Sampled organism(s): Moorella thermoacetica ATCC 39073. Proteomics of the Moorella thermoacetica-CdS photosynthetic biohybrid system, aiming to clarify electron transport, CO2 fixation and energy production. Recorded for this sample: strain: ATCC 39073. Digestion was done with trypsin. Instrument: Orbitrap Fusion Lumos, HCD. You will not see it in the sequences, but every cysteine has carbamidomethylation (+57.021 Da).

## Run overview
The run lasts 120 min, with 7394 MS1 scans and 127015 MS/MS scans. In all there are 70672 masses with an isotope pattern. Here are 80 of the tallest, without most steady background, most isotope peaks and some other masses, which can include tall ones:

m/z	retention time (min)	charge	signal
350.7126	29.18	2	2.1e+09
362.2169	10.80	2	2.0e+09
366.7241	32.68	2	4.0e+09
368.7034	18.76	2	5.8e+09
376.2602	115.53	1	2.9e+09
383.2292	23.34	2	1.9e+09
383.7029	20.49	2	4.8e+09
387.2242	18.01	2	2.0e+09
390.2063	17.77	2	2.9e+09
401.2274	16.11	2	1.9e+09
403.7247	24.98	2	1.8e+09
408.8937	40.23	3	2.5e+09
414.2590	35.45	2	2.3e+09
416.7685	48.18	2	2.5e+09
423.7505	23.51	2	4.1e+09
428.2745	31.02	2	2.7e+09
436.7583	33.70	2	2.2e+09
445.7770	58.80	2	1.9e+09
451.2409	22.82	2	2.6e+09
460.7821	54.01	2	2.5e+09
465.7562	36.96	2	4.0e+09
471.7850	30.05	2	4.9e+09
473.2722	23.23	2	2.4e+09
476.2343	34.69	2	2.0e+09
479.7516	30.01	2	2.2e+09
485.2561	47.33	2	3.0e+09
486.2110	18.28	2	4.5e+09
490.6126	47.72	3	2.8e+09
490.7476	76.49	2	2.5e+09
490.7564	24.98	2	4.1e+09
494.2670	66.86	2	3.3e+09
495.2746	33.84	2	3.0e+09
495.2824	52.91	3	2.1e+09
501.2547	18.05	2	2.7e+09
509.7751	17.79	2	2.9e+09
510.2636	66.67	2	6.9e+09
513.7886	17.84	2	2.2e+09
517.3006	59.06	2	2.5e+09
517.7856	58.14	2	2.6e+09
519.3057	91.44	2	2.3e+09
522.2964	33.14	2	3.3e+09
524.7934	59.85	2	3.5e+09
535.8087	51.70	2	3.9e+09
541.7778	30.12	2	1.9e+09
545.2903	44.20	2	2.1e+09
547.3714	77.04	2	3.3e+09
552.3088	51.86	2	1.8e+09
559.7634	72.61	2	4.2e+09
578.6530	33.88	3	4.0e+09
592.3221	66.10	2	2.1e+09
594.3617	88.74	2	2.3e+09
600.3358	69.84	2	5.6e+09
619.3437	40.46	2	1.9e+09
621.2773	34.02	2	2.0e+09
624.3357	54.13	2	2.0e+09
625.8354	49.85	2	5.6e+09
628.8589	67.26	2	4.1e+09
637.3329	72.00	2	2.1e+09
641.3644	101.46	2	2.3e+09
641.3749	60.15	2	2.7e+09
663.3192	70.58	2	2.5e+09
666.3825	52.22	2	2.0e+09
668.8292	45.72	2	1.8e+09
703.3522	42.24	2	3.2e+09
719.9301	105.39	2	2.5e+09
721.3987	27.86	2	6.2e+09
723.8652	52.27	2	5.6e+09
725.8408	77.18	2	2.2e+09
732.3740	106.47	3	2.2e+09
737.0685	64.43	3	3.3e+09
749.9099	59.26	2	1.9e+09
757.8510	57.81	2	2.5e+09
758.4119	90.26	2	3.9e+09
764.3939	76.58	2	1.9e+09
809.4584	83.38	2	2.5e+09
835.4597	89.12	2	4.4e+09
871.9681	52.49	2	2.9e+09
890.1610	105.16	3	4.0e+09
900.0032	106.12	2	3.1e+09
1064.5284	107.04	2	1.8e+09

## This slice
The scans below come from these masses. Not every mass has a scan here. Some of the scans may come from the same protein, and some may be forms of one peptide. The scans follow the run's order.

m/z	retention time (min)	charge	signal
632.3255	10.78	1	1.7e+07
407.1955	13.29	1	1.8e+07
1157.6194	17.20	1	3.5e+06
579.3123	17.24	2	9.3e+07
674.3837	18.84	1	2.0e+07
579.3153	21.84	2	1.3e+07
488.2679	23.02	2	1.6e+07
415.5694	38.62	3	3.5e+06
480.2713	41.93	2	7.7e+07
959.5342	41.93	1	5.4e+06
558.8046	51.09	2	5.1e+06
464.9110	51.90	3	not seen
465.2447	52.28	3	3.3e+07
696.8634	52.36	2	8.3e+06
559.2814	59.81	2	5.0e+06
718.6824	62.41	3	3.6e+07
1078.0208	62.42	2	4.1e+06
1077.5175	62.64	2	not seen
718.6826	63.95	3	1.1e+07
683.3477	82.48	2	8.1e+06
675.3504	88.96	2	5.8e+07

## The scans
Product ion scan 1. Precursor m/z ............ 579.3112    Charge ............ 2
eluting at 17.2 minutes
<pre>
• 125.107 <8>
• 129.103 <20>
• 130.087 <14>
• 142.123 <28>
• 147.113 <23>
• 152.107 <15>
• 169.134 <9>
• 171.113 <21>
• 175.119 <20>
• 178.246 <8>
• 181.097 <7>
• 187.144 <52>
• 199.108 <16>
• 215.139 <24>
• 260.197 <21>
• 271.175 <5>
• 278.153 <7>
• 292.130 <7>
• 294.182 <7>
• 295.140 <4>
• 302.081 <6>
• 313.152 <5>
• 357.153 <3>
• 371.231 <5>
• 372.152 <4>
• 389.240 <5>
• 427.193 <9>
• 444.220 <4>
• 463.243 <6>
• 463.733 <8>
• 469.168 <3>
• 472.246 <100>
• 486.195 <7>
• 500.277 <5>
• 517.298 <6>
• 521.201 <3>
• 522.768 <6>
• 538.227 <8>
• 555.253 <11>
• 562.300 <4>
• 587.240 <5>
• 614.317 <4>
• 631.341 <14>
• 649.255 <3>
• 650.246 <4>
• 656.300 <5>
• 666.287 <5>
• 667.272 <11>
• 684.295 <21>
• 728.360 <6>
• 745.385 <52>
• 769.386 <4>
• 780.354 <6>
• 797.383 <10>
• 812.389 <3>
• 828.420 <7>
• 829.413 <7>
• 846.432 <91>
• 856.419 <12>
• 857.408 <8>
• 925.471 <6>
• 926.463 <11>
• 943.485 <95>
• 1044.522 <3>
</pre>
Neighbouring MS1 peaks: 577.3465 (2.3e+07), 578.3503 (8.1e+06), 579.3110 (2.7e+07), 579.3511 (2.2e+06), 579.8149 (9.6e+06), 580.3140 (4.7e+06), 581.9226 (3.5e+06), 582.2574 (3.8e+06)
Top candidate: LTPTNNQELK - very strong, 99%
Assigned peaks: y1 147.113 | y2 260.197 | y3 389.240 | y4 517.298 | y5 631.341 | y6 745.385 | y7 846.432 | y8 943.485 | y8++ 472.246 | y9++ 522.768 | b2 215.139 | b7 769.386 | y1-H2O 129.103 | y1-NH3 130.087 | y3-H2O 371.231 | y4-NH3 500.277 | y5-NH3 614.317 | y6-NH3 728.360 | y7-H2O 828.420 | y7-NH3 829.413 | y8-H2O 925.471 | y8-NH3 926.463 | y8-H2O++ 463.243 | y8-NH3++ 463.733 | b3-H2O 294.182 | a2 187.144 | internal TP-CO 171.113 | internal TP-H2O 181.097 | internal TP 199.108 | internal PTN-H2O 295.140 | internal PTN 313.152 | internal NNQ 357.153 | internal NQE 372.152 | internal PTNN 427.193 | internal NNQE 486.195 | internal PTNNQ 555.253 | internal PTNNQE 684.295

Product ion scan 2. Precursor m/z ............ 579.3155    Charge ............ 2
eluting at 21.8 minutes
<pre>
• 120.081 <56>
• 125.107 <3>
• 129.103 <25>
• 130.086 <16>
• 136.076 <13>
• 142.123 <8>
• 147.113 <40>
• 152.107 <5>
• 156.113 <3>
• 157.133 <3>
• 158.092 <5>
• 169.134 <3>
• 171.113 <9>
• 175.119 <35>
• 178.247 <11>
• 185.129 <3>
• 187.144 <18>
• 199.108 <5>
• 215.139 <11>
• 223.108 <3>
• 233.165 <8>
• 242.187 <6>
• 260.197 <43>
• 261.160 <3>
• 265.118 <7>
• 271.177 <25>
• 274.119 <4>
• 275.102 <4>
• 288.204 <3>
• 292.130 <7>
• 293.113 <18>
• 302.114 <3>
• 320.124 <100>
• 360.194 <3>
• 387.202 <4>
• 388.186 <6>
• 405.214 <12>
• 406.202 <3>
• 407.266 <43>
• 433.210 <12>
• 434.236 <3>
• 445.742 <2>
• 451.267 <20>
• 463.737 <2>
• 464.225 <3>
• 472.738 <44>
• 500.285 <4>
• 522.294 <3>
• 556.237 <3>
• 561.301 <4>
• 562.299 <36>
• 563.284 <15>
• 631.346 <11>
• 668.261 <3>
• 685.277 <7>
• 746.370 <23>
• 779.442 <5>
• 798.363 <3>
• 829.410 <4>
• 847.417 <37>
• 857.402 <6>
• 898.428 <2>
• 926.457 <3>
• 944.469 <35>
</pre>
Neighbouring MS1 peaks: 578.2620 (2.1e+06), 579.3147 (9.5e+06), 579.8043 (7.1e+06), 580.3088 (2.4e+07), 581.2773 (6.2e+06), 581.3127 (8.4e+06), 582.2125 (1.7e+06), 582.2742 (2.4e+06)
Same precursor as scan 1, but 5 min later. Recurring here: that scan's b2, y1, y2 and y5.
Top candidate: LTPTNNQELK - strong, 90%
Assigned peaks: y1 147.113 | y2 260.197 | y5 631.346 | b2 215.139 | b8 898.428 | y1-H2O 129.103 | y1-NH3 130.086 | y2-H2O 242.187 | y7-NH3 829.410 | y8-NH3 926.457 | y8-NH3++ 463.737 | a2 187.144

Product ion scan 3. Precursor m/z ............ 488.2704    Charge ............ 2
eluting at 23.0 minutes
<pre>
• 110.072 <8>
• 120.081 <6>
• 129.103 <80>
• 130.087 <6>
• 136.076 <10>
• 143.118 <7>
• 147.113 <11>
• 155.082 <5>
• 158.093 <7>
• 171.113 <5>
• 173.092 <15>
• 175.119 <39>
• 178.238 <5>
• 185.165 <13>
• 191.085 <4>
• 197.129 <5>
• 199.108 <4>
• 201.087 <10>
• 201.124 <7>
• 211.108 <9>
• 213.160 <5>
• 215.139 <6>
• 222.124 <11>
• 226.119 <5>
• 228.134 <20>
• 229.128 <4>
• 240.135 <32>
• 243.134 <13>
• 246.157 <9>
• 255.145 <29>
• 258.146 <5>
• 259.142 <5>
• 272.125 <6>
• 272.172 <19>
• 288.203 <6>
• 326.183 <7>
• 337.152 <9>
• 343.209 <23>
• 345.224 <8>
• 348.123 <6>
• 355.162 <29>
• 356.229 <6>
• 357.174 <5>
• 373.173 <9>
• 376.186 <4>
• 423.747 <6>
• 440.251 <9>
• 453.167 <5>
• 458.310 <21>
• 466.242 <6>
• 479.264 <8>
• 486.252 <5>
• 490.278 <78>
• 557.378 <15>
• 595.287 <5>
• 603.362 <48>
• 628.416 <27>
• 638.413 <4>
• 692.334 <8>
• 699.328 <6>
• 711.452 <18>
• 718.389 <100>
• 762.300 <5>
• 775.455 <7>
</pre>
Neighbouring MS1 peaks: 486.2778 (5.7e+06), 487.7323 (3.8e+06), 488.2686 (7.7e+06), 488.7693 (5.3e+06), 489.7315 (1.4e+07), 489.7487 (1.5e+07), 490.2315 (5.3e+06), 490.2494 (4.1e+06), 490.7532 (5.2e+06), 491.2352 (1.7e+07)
Top candidate: AEM(+15.99)AVLVAR - strong, 95%
Assigned peaks: y1 175.119 | y2 246.157 | y3 345.224 | y4 458.310 | y5 557.378 | y6 628.416 | y7 775.455 | b2 201.087 | b3 348.123 | y1-NH3 158.093 | y2-NH3 229.128 | y7-CH4SO 711.452 | b4-CH4SO 355.162 | a2 173.092 | parent-H2O++ 479.264
Likely co-fragmented peptide: EKDIFAPR (2+, m/z 488.27): b2 258.146 | y2 272.172 | y3 343.209 | b3 373.173 | y4 490.278 | y5 603.362 | y6 718.389

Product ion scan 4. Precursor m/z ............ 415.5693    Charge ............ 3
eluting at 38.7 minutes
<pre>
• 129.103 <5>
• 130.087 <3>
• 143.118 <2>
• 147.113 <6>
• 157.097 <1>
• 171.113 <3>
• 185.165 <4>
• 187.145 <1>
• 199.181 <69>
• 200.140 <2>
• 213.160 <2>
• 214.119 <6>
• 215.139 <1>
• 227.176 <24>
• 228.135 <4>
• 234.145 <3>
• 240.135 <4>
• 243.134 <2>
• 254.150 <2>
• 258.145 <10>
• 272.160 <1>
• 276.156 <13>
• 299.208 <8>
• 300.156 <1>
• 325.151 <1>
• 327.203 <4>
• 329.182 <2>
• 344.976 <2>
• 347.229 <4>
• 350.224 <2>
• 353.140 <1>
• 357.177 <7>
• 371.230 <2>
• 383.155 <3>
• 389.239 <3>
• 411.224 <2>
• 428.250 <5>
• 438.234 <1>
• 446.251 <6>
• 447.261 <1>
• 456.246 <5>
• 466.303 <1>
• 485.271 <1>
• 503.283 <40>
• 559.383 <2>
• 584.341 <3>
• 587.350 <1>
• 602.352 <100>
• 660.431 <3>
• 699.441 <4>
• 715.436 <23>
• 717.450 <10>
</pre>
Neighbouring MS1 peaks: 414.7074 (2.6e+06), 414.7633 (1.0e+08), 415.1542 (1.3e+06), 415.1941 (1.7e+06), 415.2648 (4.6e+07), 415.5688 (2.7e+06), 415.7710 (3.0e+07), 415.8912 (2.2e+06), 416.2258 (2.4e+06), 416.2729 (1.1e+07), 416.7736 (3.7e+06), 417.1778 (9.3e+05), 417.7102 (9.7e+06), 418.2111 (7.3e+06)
Top candidate: KLGEVTPMELK - weak, 45%; alternatively KLGEVTPMLEK - very weak, 5%
Assigned peaks (first sequence): y1 147.113 | y3 389.239 | b3 299.208 | b4 428.250 | y1-H2O 129.103 | y1-NH3 130.087 | y3-H2O 371.230 | b4-NH3 411.224
Likely co-fragmented peptide: LGTLVLSK (2+, m/z 415.77): b2 171.113 | y2 234.145 | b3 272.160 | y3 347.229 | y5 559.383 | y6 660.431 | y7 717.450

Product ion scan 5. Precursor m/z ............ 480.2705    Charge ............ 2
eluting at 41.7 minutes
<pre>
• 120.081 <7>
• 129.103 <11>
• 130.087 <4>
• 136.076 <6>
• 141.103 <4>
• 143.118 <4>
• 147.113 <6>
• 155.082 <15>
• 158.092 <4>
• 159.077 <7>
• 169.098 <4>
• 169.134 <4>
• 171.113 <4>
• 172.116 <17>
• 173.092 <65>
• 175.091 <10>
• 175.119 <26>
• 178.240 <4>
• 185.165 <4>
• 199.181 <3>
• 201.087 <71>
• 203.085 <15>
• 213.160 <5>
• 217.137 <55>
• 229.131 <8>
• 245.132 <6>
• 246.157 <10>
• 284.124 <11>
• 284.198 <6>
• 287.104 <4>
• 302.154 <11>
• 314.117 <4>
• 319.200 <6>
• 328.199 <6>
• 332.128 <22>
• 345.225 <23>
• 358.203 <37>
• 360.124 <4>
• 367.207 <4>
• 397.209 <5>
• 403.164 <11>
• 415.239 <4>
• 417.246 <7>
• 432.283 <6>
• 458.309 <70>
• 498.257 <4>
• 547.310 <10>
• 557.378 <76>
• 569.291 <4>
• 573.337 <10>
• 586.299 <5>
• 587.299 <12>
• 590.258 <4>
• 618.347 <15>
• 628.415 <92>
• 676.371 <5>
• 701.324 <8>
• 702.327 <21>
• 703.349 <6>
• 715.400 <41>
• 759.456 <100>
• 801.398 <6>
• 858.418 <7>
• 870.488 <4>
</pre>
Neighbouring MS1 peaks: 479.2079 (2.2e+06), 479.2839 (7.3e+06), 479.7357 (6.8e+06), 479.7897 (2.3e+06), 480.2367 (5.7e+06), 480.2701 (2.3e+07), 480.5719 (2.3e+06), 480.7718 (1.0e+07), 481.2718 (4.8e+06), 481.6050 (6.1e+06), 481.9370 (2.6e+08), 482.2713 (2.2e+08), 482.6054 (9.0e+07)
Compared with scan 3, this peptide measures about 16.00 Da lighter. The peaks in common include scan 3's b2, y1, y2, y3, y4, y5 and y6. Moved by the same mass: that scan's b3 to 332.128, y7 to 759.456.
Top candidate: AEMAVLVAR - very strong, 99%
Assigned peaks: y1 175.119 | y2 246.157 | y3 345.225 | y4 458.309 | y5 557.378 | y6 628.415 | y7 759.456 | b2 201.087 | b3 332.128 | b4 403.164 | y1-NH3 158.092 | y2-NH3 229.131 | y3-NH3 328.199 | y8-H2O 870.488 | b3-H2O 314.117 | a2 173.092 | internal AV-CO 143.118 | internal AV 171.113 | internal MA-CO 175.091 | internal VL-CO 185.165 | internal MA 203.085 | internal VL 213.160 | internal AVL 284.198 | internal MAV 302.154 | internal MAVL 415.239
Likely co-fragmented peptide: MLPADLTAK (2+, m/z 480.27): y1 147.113 | b2 245.132 | y3 319.200 | y4 432.283 | y5 547.310 | y6 618.347 | y7 715.400

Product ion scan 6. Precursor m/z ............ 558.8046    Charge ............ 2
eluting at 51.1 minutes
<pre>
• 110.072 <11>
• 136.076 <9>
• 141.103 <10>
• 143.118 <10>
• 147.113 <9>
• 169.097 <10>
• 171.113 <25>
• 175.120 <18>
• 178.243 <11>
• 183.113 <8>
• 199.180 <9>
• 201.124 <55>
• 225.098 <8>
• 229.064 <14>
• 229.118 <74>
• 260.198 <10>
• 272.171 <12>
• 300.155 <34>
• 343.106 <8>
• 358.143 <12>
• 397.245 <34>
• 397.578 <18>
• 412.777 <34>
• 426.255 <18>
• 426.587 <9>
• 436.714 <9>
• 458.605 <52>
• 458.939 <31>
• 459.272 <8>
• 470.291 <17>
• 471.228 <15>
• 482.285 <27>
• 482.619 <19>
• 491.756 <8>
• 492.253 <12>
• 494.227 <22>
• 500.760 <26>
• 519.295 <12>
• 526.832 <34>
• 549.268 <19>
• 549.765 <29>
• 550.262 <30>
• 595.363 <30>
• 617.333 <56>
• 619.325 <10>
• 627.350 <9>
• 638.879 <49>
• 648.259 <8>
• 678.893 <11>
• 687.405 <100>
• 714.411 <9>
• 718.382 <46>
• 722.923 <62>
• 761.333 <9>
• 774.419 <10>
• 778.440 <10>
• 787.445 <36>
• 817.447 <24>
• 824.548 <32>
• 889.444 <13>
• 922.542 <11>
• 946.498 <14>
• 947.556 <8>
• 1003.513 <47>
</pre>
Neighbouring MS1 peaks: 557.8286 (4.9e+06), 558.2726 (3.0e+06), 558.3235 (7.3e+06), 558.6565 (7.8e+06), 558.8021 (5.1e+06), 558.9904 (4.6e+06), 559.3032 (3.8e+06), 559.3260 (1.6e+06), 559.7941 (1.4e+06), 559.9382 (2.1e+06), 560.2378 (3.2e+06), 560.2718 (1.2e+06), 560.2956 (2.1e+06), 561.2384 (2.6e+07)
Top candidate: LGEVTPMELK - very strong, 99%
Assigned peaks: y1 147.113 | y2 260.198 | y5 617.333 | y6 718.382 | y7 817.447 | y8 946.498 | y9 1003.513 | b2 171.113 | b3 300.155 | a2 143.118

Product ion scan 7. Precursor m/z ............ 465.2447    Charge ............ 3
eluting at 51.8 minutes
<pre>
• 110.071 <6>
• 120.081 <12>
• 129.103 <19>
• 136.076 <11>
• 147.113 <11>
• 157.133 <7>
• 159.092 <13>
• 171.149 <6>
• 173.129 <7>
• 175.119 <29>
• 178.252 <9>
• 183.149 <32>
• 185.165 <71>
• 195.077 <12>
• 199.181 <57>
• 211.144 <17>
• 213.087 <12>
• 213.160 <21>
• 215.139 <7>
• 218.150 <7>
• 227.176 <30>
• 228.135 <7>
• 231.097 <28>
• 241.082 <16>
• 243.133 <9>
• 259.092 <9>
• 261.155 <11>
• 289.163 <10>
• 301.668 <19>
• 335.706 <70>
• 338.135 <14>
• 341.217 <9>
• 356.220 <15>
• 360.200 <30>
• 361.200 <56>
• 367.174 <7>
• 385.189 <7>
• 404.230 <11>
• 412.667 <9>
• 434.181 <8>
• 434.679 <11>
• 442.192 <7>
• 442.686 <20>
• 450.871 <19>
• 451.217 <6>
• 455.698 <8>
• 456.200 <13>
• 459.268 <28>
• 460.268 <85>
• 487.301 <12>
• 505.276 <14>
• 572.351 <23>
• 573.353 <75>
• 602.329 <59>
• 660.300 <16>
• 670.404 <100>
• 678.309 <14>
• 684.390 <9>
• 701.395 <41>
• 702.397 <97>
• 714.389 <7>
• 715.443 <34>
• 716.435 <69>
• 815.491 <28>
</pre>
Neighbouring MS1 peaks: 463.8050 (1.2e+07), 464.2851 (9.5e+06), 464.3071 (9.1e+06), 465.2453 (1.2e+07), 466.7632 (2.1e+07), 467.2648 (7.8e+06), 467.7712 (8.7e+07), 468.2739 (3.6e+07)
Top candidate: FKDDATIPTWAK selected as M+1 - strong, 90%
Assigned peaks: y1 147.113 | y2 218.150 | y3 404.230 | y4 505.276 | y5 602.329 | y5++ 301.668 | b6 678.309 | y1-H2O 129.103 | b6-H2O 660.300 | imm. F 120.081 | imm. W 159.092

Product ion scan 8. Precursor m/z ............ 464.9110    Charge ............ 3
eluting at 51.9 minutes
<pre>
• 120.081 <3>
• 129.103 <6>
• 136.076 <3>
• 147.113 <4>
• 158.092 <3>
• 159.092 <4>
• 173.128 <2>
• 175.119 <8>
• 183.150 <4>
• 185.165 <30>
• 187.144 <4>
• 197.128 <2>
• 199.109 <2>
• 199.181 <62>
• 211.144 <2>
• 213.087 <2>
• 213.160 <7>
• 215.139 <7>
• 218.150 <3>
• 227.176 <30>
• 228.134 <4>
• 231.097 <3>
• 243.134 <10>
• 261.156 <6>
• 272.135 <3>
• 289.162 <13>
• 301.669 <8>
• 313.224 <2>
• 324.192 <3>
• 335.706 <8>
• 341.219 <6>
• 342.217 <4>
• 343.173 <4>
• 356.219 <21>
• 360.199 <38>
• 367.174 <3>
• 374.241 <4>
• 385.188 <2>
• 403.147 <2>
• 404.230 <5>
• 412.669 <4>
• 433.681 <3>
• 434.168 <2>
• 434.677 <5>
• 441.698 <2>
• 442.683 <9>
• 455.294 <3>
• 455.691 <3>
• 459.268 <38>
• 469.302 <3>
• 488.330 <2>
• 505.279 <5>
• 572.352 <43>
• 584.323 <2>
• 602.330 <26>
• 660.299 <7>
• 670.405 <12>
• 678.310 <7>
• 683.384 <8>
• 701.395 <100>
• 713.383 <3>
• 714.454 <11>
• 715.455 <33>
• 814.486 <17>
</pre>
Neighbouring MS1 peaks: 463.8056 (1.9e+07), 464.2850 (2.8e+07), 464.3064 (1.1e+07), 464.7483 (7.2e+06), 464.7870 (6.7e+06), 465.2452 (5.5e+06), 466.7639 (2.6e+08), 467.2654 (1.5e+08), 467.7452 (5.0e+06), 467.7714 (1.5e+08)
Top candidate: FKDDATIPTWAK - strong, 90%
Assigned peaks: y1 147.113 | y2 218.150 | y3 404.230 | y4 505.279 | y5 602.330 | y5++ 301.669 | b6 678.310 | y1-H2O 129.103 | y5-H2O 584.323 | b6-H2O 660.299 | imm. F 120.081 | imm. W 159.092
Likely co-fragmented peptide: LLELVAGGR (2+, m/z 464.28): y1 175.119 | b2 227.176 | y3 289.162 | b3 356.219 | y4 360.199 | y5 459.268 | b4 469.302 | y6 572.352 | y7 701.395

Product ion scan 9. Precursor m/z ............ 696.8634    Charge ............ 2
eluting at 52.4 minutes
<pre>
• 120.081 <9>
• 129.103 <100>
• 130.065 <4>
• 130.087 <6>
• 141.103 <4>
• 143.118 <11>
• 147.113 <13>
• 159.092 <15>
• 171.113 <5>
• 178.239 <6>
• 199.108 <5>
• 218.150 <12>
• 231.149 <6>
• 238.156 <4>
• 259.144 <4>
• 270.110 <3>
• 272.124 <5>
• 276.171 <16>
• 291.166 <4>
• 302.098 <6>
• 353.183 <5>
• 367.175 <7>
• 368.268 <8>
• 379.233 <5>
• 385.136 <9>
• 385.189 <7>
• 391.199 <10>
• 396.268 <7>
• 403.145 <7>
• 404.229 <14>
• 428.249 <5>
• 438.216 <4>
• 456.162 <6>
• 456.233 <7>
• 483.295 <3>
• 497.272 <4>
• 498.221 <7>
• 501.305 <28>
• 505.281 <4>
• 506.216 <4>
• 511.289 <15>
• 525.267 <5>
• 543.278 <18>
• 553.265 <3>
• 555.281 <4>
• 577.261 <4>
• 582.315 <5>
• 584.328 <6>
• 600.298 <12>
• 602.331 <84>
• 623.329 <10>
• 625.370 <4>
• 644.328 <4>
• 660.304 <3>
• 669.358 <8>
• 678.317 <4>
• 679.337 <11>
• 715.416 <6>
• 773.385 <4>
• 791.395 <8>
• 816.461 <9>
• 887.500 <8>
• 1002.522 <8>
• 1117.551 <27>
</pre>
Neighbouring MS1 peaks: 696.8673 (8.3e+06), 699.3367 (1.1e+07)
The same neutral mass as scan 8, at another charge and at about the same time. Recurring here: that scan's b6, y1, y2, y3, y4 and y5.
Top candidate: FKDDATIPTWAK - very strong, 99%
Assigned peaks: y1 147.113 | y2 218.150 | y3 404.229 | y4 505.281 | y5 602.331 | y6 715.416 | y7 816.461 | y8 887.500 | y9 1002.522 | y10 1117.551 | y11++ 623.329 | b2 276.171 | b3 391.199 | b5 577.261 | b6 678.317 | b7 791.395 | y1-H2O 129.103 | y1-NH3 130.087 | b2-NH3 259.144 | b6-H2O 660.304 | b7-H2O 773.385 | internal PT-CO 171.113 | internal PT 199.108 | internal DDA 302.098 | internal PTW-H2O 367.175 | internal PTW 385.189 | internal DDAT 403.145 | imm. F 120.081 | imm. W 159.092

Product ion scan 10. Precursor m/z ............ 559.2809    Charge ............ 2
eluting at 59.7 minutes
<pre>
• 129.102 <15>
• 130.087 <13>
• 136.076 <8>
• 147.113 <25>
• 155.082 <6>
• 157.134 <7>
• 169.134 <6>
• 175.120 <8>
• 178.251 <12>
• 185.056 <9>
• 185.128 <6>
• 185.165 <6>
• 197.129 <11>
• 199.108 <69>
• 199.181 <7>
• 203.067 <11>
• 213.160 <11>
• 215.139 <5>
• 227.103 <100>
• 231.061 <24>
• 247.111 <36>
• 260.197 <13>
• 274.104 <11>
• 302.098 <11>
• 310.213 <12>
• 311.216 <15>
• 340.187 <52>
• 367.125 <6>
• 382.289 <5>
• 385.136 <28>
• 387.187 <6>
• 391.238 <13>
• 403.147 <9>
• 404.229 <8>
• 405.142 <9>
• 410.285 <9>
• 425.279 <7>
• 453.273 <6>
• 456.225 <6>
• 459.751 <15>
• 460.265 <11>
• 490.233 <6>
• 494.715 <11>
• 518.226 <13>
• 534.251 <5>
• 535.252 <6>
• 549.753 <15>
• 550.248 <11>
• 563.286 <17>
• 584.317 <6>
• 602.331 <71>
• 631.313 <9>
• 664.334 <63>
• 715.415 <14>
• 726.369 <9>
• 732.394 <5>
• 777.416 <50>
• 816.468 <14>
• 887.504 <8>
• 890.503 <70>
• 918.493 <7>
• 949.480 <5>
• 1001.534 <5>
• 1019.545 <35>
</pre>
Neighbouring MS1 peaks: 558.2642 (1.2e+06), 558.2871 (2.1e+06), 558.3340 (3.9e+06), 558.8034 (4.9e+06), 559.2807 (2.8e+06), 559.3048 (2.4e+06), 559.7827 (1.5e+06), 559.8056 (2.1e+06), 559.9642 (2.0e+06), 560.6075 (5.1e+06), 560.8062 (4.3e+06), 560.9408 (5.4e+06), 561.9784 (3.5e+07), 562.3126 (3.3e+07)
Relative to scan 8, this peptide measures about 275.16 Da lighter. Recurring here: that scan's y1, y3 and y5. Shifted by that mass: scan 8's b6 to 403.147 (b4 here).
Top candidate: DDATIPTWAK - very strong, 99%
Assigned peaks: y1 147.113 | y3 404.229 | y5 602.331 | y6 715.415 | y7 816.468 | y8 887.504 | b2 231.061 | b3 302.098 | b4 403.147 | y1-H2O 129.102 | y1-NH3 130.087 | y5-H2O 584.317 | b4-H2O 385.136 | a2 203.067 | a3 274.104 | internal PTWA 456.225

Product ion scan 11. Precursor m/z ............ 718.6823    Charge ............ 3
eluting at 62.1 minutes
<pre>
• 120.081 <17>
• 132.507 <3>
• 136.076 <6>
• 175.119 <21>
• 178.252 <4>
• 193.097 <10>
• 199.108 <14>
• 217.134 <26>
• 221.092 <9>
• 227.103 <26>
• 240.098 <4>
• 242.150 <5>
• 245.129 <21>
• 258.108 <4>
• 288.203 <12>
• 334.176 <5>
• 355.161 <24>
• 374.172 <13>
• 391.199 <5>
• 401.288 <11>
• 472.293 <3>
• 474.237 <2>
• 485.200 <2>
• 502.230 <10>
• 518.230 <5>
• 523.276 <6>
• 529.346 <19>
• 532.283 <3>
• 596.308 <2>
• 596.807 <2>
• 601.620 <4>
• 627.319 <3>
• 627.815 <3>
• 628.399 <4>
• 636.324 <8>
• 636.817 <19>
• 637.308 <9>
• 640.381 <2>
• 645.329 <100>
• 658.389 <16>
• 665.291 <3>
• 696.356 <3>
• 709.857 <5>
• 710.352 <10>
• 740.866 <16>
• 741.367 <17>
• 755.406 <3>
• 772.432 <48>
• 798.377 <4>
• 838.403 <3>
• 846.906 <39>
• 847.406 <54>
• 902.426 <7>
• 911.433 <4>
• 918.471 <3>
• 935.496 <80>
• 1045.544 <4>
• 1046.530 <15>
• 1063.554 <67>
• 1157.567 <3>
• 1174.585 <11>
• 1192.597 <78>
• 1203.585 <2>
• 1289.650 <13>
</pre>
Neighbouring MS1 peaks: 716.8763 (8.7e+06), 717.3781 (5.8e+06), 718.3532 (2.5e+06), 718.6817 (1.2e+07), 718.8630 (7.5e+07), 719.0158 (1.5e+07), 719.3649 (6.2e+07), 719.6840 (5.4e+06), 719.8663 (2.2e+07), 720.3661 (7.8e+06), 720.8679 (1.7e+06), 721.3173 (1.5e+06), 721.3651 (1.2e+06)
Top candidate: GYLQPDGTMTFEADRPVTR - very strong, 99%
Assigned peaks: y1 175.119 | y4 472.293 | y10++ 596.308 | y13++ 740.866 | y14++ 798.377 | y15++ 846.906 | b2 221.092 | b3 334.176 | y10-NH3 1174.585 | y16-NH3++ 902.426 | a2 193.097 | imm. F 120.081 | imm. Y 136.076 | y10++ iso1 596.807 | y13++ iso1 741.367 | y15++ iso1 847.406
Likely co-fragmented peptide: FPEQYNEQLLR (2+, m/z 718.86): b2 245.129 | y2 288.203 | b3 374.172 | y3 401.288 | b4 502.230 | y4 529.346 | y5 658.389 | b5 665.291 | y6 772.432 | y7 935.496 | y8 1063.554 | y9 1192.597 | y10 1289.650

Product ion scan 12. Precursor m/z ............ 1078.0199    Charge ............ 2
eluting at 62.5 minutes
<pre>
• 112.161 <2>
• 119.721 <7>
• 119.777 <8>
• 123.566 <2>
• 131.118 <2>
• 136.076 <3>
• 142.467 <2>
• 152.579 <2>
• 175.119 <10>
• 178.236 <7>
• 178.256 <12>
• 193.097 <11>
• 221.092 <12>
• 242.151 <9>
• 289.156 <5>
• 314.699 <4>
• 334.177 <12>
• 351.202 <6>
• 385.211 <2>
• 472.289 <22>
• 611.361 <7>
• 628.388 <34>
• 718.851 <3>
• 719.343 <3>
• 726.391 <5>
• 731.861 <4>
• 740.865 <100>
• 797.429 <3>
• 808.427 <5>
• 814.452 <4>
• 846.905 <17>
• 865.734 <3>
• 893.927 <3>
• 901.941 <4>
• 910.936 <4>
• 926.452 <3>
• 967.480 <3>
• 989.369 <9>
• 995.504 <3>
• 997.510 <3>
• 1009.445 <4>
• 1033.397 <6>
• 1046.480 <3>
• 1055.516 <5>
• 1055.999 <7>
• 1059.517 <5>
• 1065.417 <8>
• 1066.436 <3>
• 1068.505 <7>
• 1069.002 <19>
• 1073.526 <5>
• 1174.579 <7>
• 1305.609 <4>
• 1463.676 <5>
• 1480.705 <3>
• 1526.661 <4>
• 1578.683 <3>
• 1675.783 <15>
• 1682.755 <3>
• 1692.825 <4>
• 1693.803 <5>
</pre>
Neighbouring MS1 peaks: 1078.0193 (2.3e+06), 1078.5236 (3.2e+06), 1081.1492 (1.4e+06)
Top candidate: GYLQPDGTMTFEADRPVTR selected as M+1 - strong, 90%
Assigned peaks: y1 175.119 | y4 472.289 | y5 628.388 | y7 814.452 | y13 1480.705 | y13++ 740.865 | y15 1692.825 | y15++ 846.905 | y16++ 910.936 | y17++ 967.480 | b2 221.092 | b3 334.177 | b14 1526.661 | b15 1682.755 | y5-NH3 611.361 | y6-NH3 726.391 | y7-NH3 797.429 | y9-NH3 1073.526 | y10-NH3 1174.579 | y13-H2O++ 731.861 | y15-NH3 1675.783 | y16-H2O++ 901.941 | a2 193.097 | parent-H2O++ 1068.505 | parent-NH3++ 1069.002 | internal LQ 242.151 | imm. Y 136.076

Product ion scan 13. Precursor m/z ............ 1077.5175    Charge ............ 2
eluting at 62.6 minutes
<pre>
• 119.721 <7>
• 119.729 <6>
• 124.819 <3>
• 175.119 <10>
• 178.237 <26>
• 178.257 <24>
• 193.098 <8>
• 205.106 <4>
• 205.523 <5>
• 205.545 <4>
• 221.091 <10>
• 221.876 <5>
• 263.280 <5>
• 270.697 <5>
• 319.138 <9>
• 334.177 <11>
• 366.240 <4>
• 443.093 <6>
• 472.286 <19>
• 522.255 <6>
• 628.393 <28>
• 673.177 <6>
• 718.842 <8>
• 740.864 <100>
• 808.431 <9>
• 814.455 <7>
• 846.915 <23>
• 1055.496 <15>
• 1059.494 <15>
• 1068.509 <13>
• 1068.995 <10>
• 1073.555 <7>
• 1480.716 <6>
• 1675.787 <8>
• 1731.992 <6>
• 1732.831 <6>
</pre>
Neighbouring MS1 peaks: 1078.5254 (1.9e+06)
The same neutral mass as scan 11, in a different charge state. Shared peaks include that scan's b2, b3, y1, y4, y13++ and y15++.
Top candidate: GYLQPDGTMTFEADRPVTR - strong, 90%
Assigned peaks: y1 175.119 | y4 472.286 | y5 628.393 | y7 814.455 | y13 1480.716 | y13++ 740.864 | y15++ 846.915 | b2 221.091 | b3 334.177 | y9-NH3 1073.555 | y15-NH3 1675.787 | a2 193.098 | parent-H2O++ 1068.509 | parent-NH3++ 1068.995

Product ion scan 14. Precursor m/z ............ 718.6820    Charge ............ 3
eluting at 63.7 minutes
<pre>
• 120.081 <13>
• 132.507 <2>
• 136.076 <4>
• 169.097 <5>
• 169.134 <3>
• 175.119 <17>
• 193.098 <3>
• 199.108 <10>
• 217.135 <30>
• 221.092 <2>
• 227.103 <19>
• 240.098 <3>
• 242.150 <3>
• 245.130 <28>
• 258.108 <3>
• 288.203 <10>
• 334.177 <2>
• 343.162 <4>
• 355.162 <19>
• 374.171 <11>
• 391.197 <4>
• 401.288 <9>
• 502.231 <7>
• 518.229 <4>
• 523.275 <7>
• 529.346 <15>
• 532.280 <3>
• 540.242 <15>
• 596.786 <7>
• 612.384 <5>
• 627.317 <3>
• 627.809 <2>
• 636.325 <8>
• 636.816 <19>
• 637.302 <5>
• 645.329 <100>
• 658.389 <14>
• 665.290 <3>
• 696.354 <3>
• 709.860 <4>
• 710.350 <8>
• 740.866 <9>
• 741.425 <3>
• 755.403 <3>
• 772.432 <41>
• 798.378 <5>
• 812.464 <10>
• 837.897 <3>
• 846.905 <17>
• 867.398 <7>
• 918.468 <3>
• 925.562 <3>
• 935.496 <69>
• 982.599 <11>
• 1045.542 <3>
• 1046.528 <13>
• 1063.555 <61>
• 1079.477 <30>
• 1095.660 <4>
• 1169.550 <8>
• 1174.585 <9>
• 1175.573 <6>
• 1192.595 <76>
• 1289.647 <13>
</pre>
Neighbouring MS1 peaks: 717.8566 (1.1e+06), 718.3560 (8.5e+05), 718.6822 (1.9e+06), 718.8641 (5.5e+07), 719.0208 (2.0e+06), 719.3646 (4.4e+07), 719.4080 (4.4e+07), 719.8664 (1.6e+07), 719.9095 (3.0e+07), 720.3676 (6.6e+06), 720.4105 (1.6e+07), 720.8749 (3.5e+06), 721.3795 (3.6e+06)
Same precursor as scan 11, but 2 min later. Shared peaks include that scan's b2, b3, y1, y13++, y14++ and y15++.
Top candidate: GYLQPDGTMTFEADRPVTR - strong, 90%
Assigned peaks: y1 175.119 | y13++ 740.866 | y14++ 798.378 | y15++ 846.905 | b2 221.092 | b3 334.177 | y10-NH3 1174.585 | y15-H2O++ 837.897 | a2 193.098 | imm. F 120.081 | imm. Y 136.076
Likely co-fragmented peptide: FPEQYNEQLLR (2+, m/z 718.86): b2 245.130 | y2 288.203 | b3 374.171 | y3 401.288 | b4 502.231 | y4 529.346 | y5 658.389 | b5 665.290 | y6 772.432 | y7 935.496 | y8 1063.555 | y9 1192.595 | y10 1289.647

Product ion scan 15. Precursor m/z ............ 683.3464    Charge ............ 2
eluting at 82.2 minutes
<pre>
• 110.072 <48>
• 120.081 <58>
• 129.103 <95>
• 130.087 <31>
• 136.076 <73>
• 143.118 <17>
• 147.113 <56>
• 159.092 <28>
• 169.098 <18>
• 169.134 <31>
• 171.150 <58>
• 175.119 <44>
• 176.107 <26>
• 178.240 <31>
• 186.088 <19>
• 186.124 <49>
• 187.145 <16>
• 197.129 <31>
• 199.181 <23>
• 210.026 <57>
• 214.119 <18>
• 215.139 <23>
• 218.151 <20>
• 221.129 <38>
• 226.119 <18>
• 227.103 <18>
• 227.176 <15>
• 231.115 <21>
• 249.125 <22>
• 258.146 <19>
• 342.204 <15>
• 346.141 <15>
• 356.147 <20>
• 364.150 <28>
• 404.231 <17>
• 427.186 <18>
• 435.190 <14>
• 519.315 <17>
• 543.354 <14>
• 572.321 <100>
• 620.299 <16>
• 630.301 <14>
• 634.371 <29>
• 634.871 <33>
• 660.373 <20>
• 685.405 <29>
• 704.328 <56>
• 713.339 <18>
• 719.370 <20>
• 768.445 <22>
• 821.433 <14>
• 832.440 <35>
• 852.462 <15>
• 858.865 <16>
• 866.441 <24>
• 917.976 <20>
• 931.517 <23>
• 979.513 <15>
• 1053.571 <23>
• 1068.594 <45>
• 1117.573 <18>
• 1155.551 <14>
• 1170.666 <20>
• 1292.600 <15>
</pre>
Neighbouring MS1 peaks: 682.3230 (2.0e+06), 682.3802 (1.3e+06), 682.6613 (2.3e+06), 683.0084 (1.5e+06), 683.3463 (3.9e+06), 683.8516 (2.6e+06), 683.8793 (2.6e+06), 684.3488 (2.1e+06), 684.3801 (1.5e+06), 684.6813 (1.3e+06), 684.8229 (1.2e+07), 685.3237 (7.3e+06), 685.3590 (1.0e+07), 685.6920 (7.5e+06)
Top candidate: FTDAVM(+15.99)IPAWAK - very strong, 99%
Assigned peaks: y1 147.113 | y2 218.151 | y3 404.231 | y5 572.321 | y6 685.405 | y7 832.440 | y8 931.517 | y10 1117.573 | b2 249.125 | b3 364.150 | b4 435.190 | y1-H2O 129.103 | y1-NH3 130.087 | y7-CH4SO 768.445 | y10-CH4SO 1053.571 | b2-H2O 231.115 | b3-H2O 346.141 | a2 221.129 | imm. F 120.081 | imm. W 159.092

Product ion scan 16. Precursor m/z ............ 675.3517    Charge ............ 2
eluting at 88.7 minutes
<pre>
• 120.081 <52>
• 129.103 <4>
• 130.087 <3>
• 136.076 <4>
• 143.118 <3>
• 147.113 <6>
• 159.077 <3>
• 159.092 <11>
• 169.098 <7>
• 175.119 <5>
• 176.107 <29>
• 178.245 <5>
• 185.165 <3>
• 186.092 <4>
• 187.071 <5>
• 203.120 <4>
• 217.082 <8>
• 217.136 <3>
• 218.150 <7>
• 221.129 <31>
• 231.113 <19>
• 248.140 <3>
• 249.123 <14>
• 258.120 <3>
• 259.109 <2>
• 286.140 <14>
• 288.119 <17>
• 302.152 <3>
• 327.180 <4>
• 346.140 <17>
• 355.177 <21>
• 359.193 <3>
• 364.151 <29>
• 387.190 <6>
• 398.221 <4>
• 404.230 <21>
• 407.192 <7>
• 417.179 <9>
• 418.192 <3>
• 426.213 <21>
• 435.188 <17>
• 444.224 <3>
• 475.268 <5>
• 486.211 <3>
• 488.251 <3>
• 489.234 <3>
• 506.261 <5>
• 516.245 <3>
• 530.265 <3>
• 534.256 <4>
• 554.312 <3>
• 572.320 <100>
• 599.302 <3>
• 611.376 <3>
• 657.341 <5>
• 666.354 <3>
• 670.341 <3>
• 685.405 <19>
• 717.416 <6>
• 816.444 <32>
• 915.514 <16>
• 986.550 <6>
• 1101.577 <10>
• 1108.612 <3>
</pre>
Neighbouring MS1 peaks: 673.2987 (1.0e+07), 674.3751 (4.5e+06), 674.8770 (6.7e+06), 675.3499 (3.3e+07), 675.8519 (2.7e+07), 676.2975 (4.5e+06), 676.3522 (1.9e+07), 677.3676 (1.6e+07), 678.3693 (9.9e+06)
Compared with scan 15, this peptide measures about 15.99 Da lighter. Shared peaks include scan 15's b2, b3, b4, y1, y2, y3, y5 and y6. Moved by the same mass: that scan's y7 to 816.444, y8 to 915.514, y10 to 1101.577.
Top candidate: FTDAVMIPAWAK - very strong, 99%
Assigned peaks: y1 147.113 | y2 218.150 | y3 404.230 | y4 475.268 | y5 572.320 | y6 685.405 | y7 816.444 | y8 915.514 | y9 986.550 | y10 1101.577 | b2 249.123 | b3 364.151 | b4 435.188 | b5 534.256 | y1-H2O 129.103 | y1-NH3 130.087 | b2-H2O 231.113 | b3-H2O 346.140 | b4-H2O 417.179 | b5-H2O 516.245 | a2 221.129 | a4 407.192 | a5 506.261 | internal DA-CO 159.077 | internal PA 169.098 | internal DA 187.071 | internal TD 217.082 | internal DAV 286.140 | internal TDA 288.119 | internal AVM 302.152 | internal PAW 355.177 | internal TDAV 387.190 | internal PAWA 426.213 | imm. F 120.081 | imm. W 159.092

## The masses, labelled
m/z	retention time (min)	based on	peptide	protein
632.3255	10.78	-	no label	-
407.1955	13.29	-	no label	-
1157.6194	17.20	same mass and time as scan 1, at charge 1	LTPTNNQELK	SLH domain-containing protein (Q2RGK4)
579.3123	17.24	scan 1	LTPTNNQELK	SLH domain-containing protein (Q2RGK4)
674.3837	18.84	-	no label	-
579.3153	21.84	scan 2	LTPTNNQELK	SLH domain-containing protein (Q2RGK4)
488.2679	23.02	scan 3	AEM(+15.99)AVLVAR	SLH domain-containing protein (Q2RGK4)
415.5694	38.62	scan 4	KLGEVTPMELK (only a guess)	SLH domain-containing protein (Q2RGK4), if the peptide is right
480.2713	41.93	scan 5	AEMAVLVAR	SLH domain-containing protein (Q2RGK4)
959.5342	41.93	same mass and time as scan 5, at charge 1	AEMAVLVAR	SLH domain-containing protein (Q2RGK4)
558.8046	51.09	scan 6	LGEVTPMELK	SLH domain-containing protein (Q2RGK4)
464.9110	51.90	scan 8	FKDDATIPTWAK	SLH domain-containing protein (Q2RGK4)
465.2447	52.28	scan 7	FKDDATIPTWAK selected as M+1	SLH domain-containing protein (Q2RGK4)
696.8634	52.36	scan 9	FKDDATIPTWAK	SLH domain-containing protein (Q2RGK4)
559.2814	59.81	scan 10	DDATIPTWAK	SLH domain-containing protein (Q2RGK4)
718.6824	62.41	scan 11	GYLQPDGTMTFEADRPVTR	SLH domain-containing protein (Q2RGK4)
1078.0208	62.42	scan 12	GYLQPDGTMTFEADRPVTR selected as M+1	SLH domain-containing protein (Q2RGK4)
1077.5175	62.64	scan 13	GYLQPDGTMTFEADRPVTR	SLH domain-containing protein (Q2RGK4)
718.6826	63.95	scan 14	GYLQPDGTMTFEADRPVTR	SLH domain-containing protein (Q2RGK4)
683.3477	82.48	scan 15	FTDAVM(+15.99)IPAWAK	SLH domain-containing protein (Q2RGK4)
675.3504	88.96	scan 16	FTDAVMIPAWAK	SLH domain-containing protein (Q2RGK4)

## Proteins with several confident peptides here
- Scans 1, 2, 3, 5, 6, 7, 8, 9, 10, 11, 12, 13, 14, 15 and 16: 7 peptides of SLH domain-containing protein (Moth_2145, Q2RGK4). These scans cover residues 495-516, 530-557 and 563-584 of its 629 residues. Scan 4 may belong here too.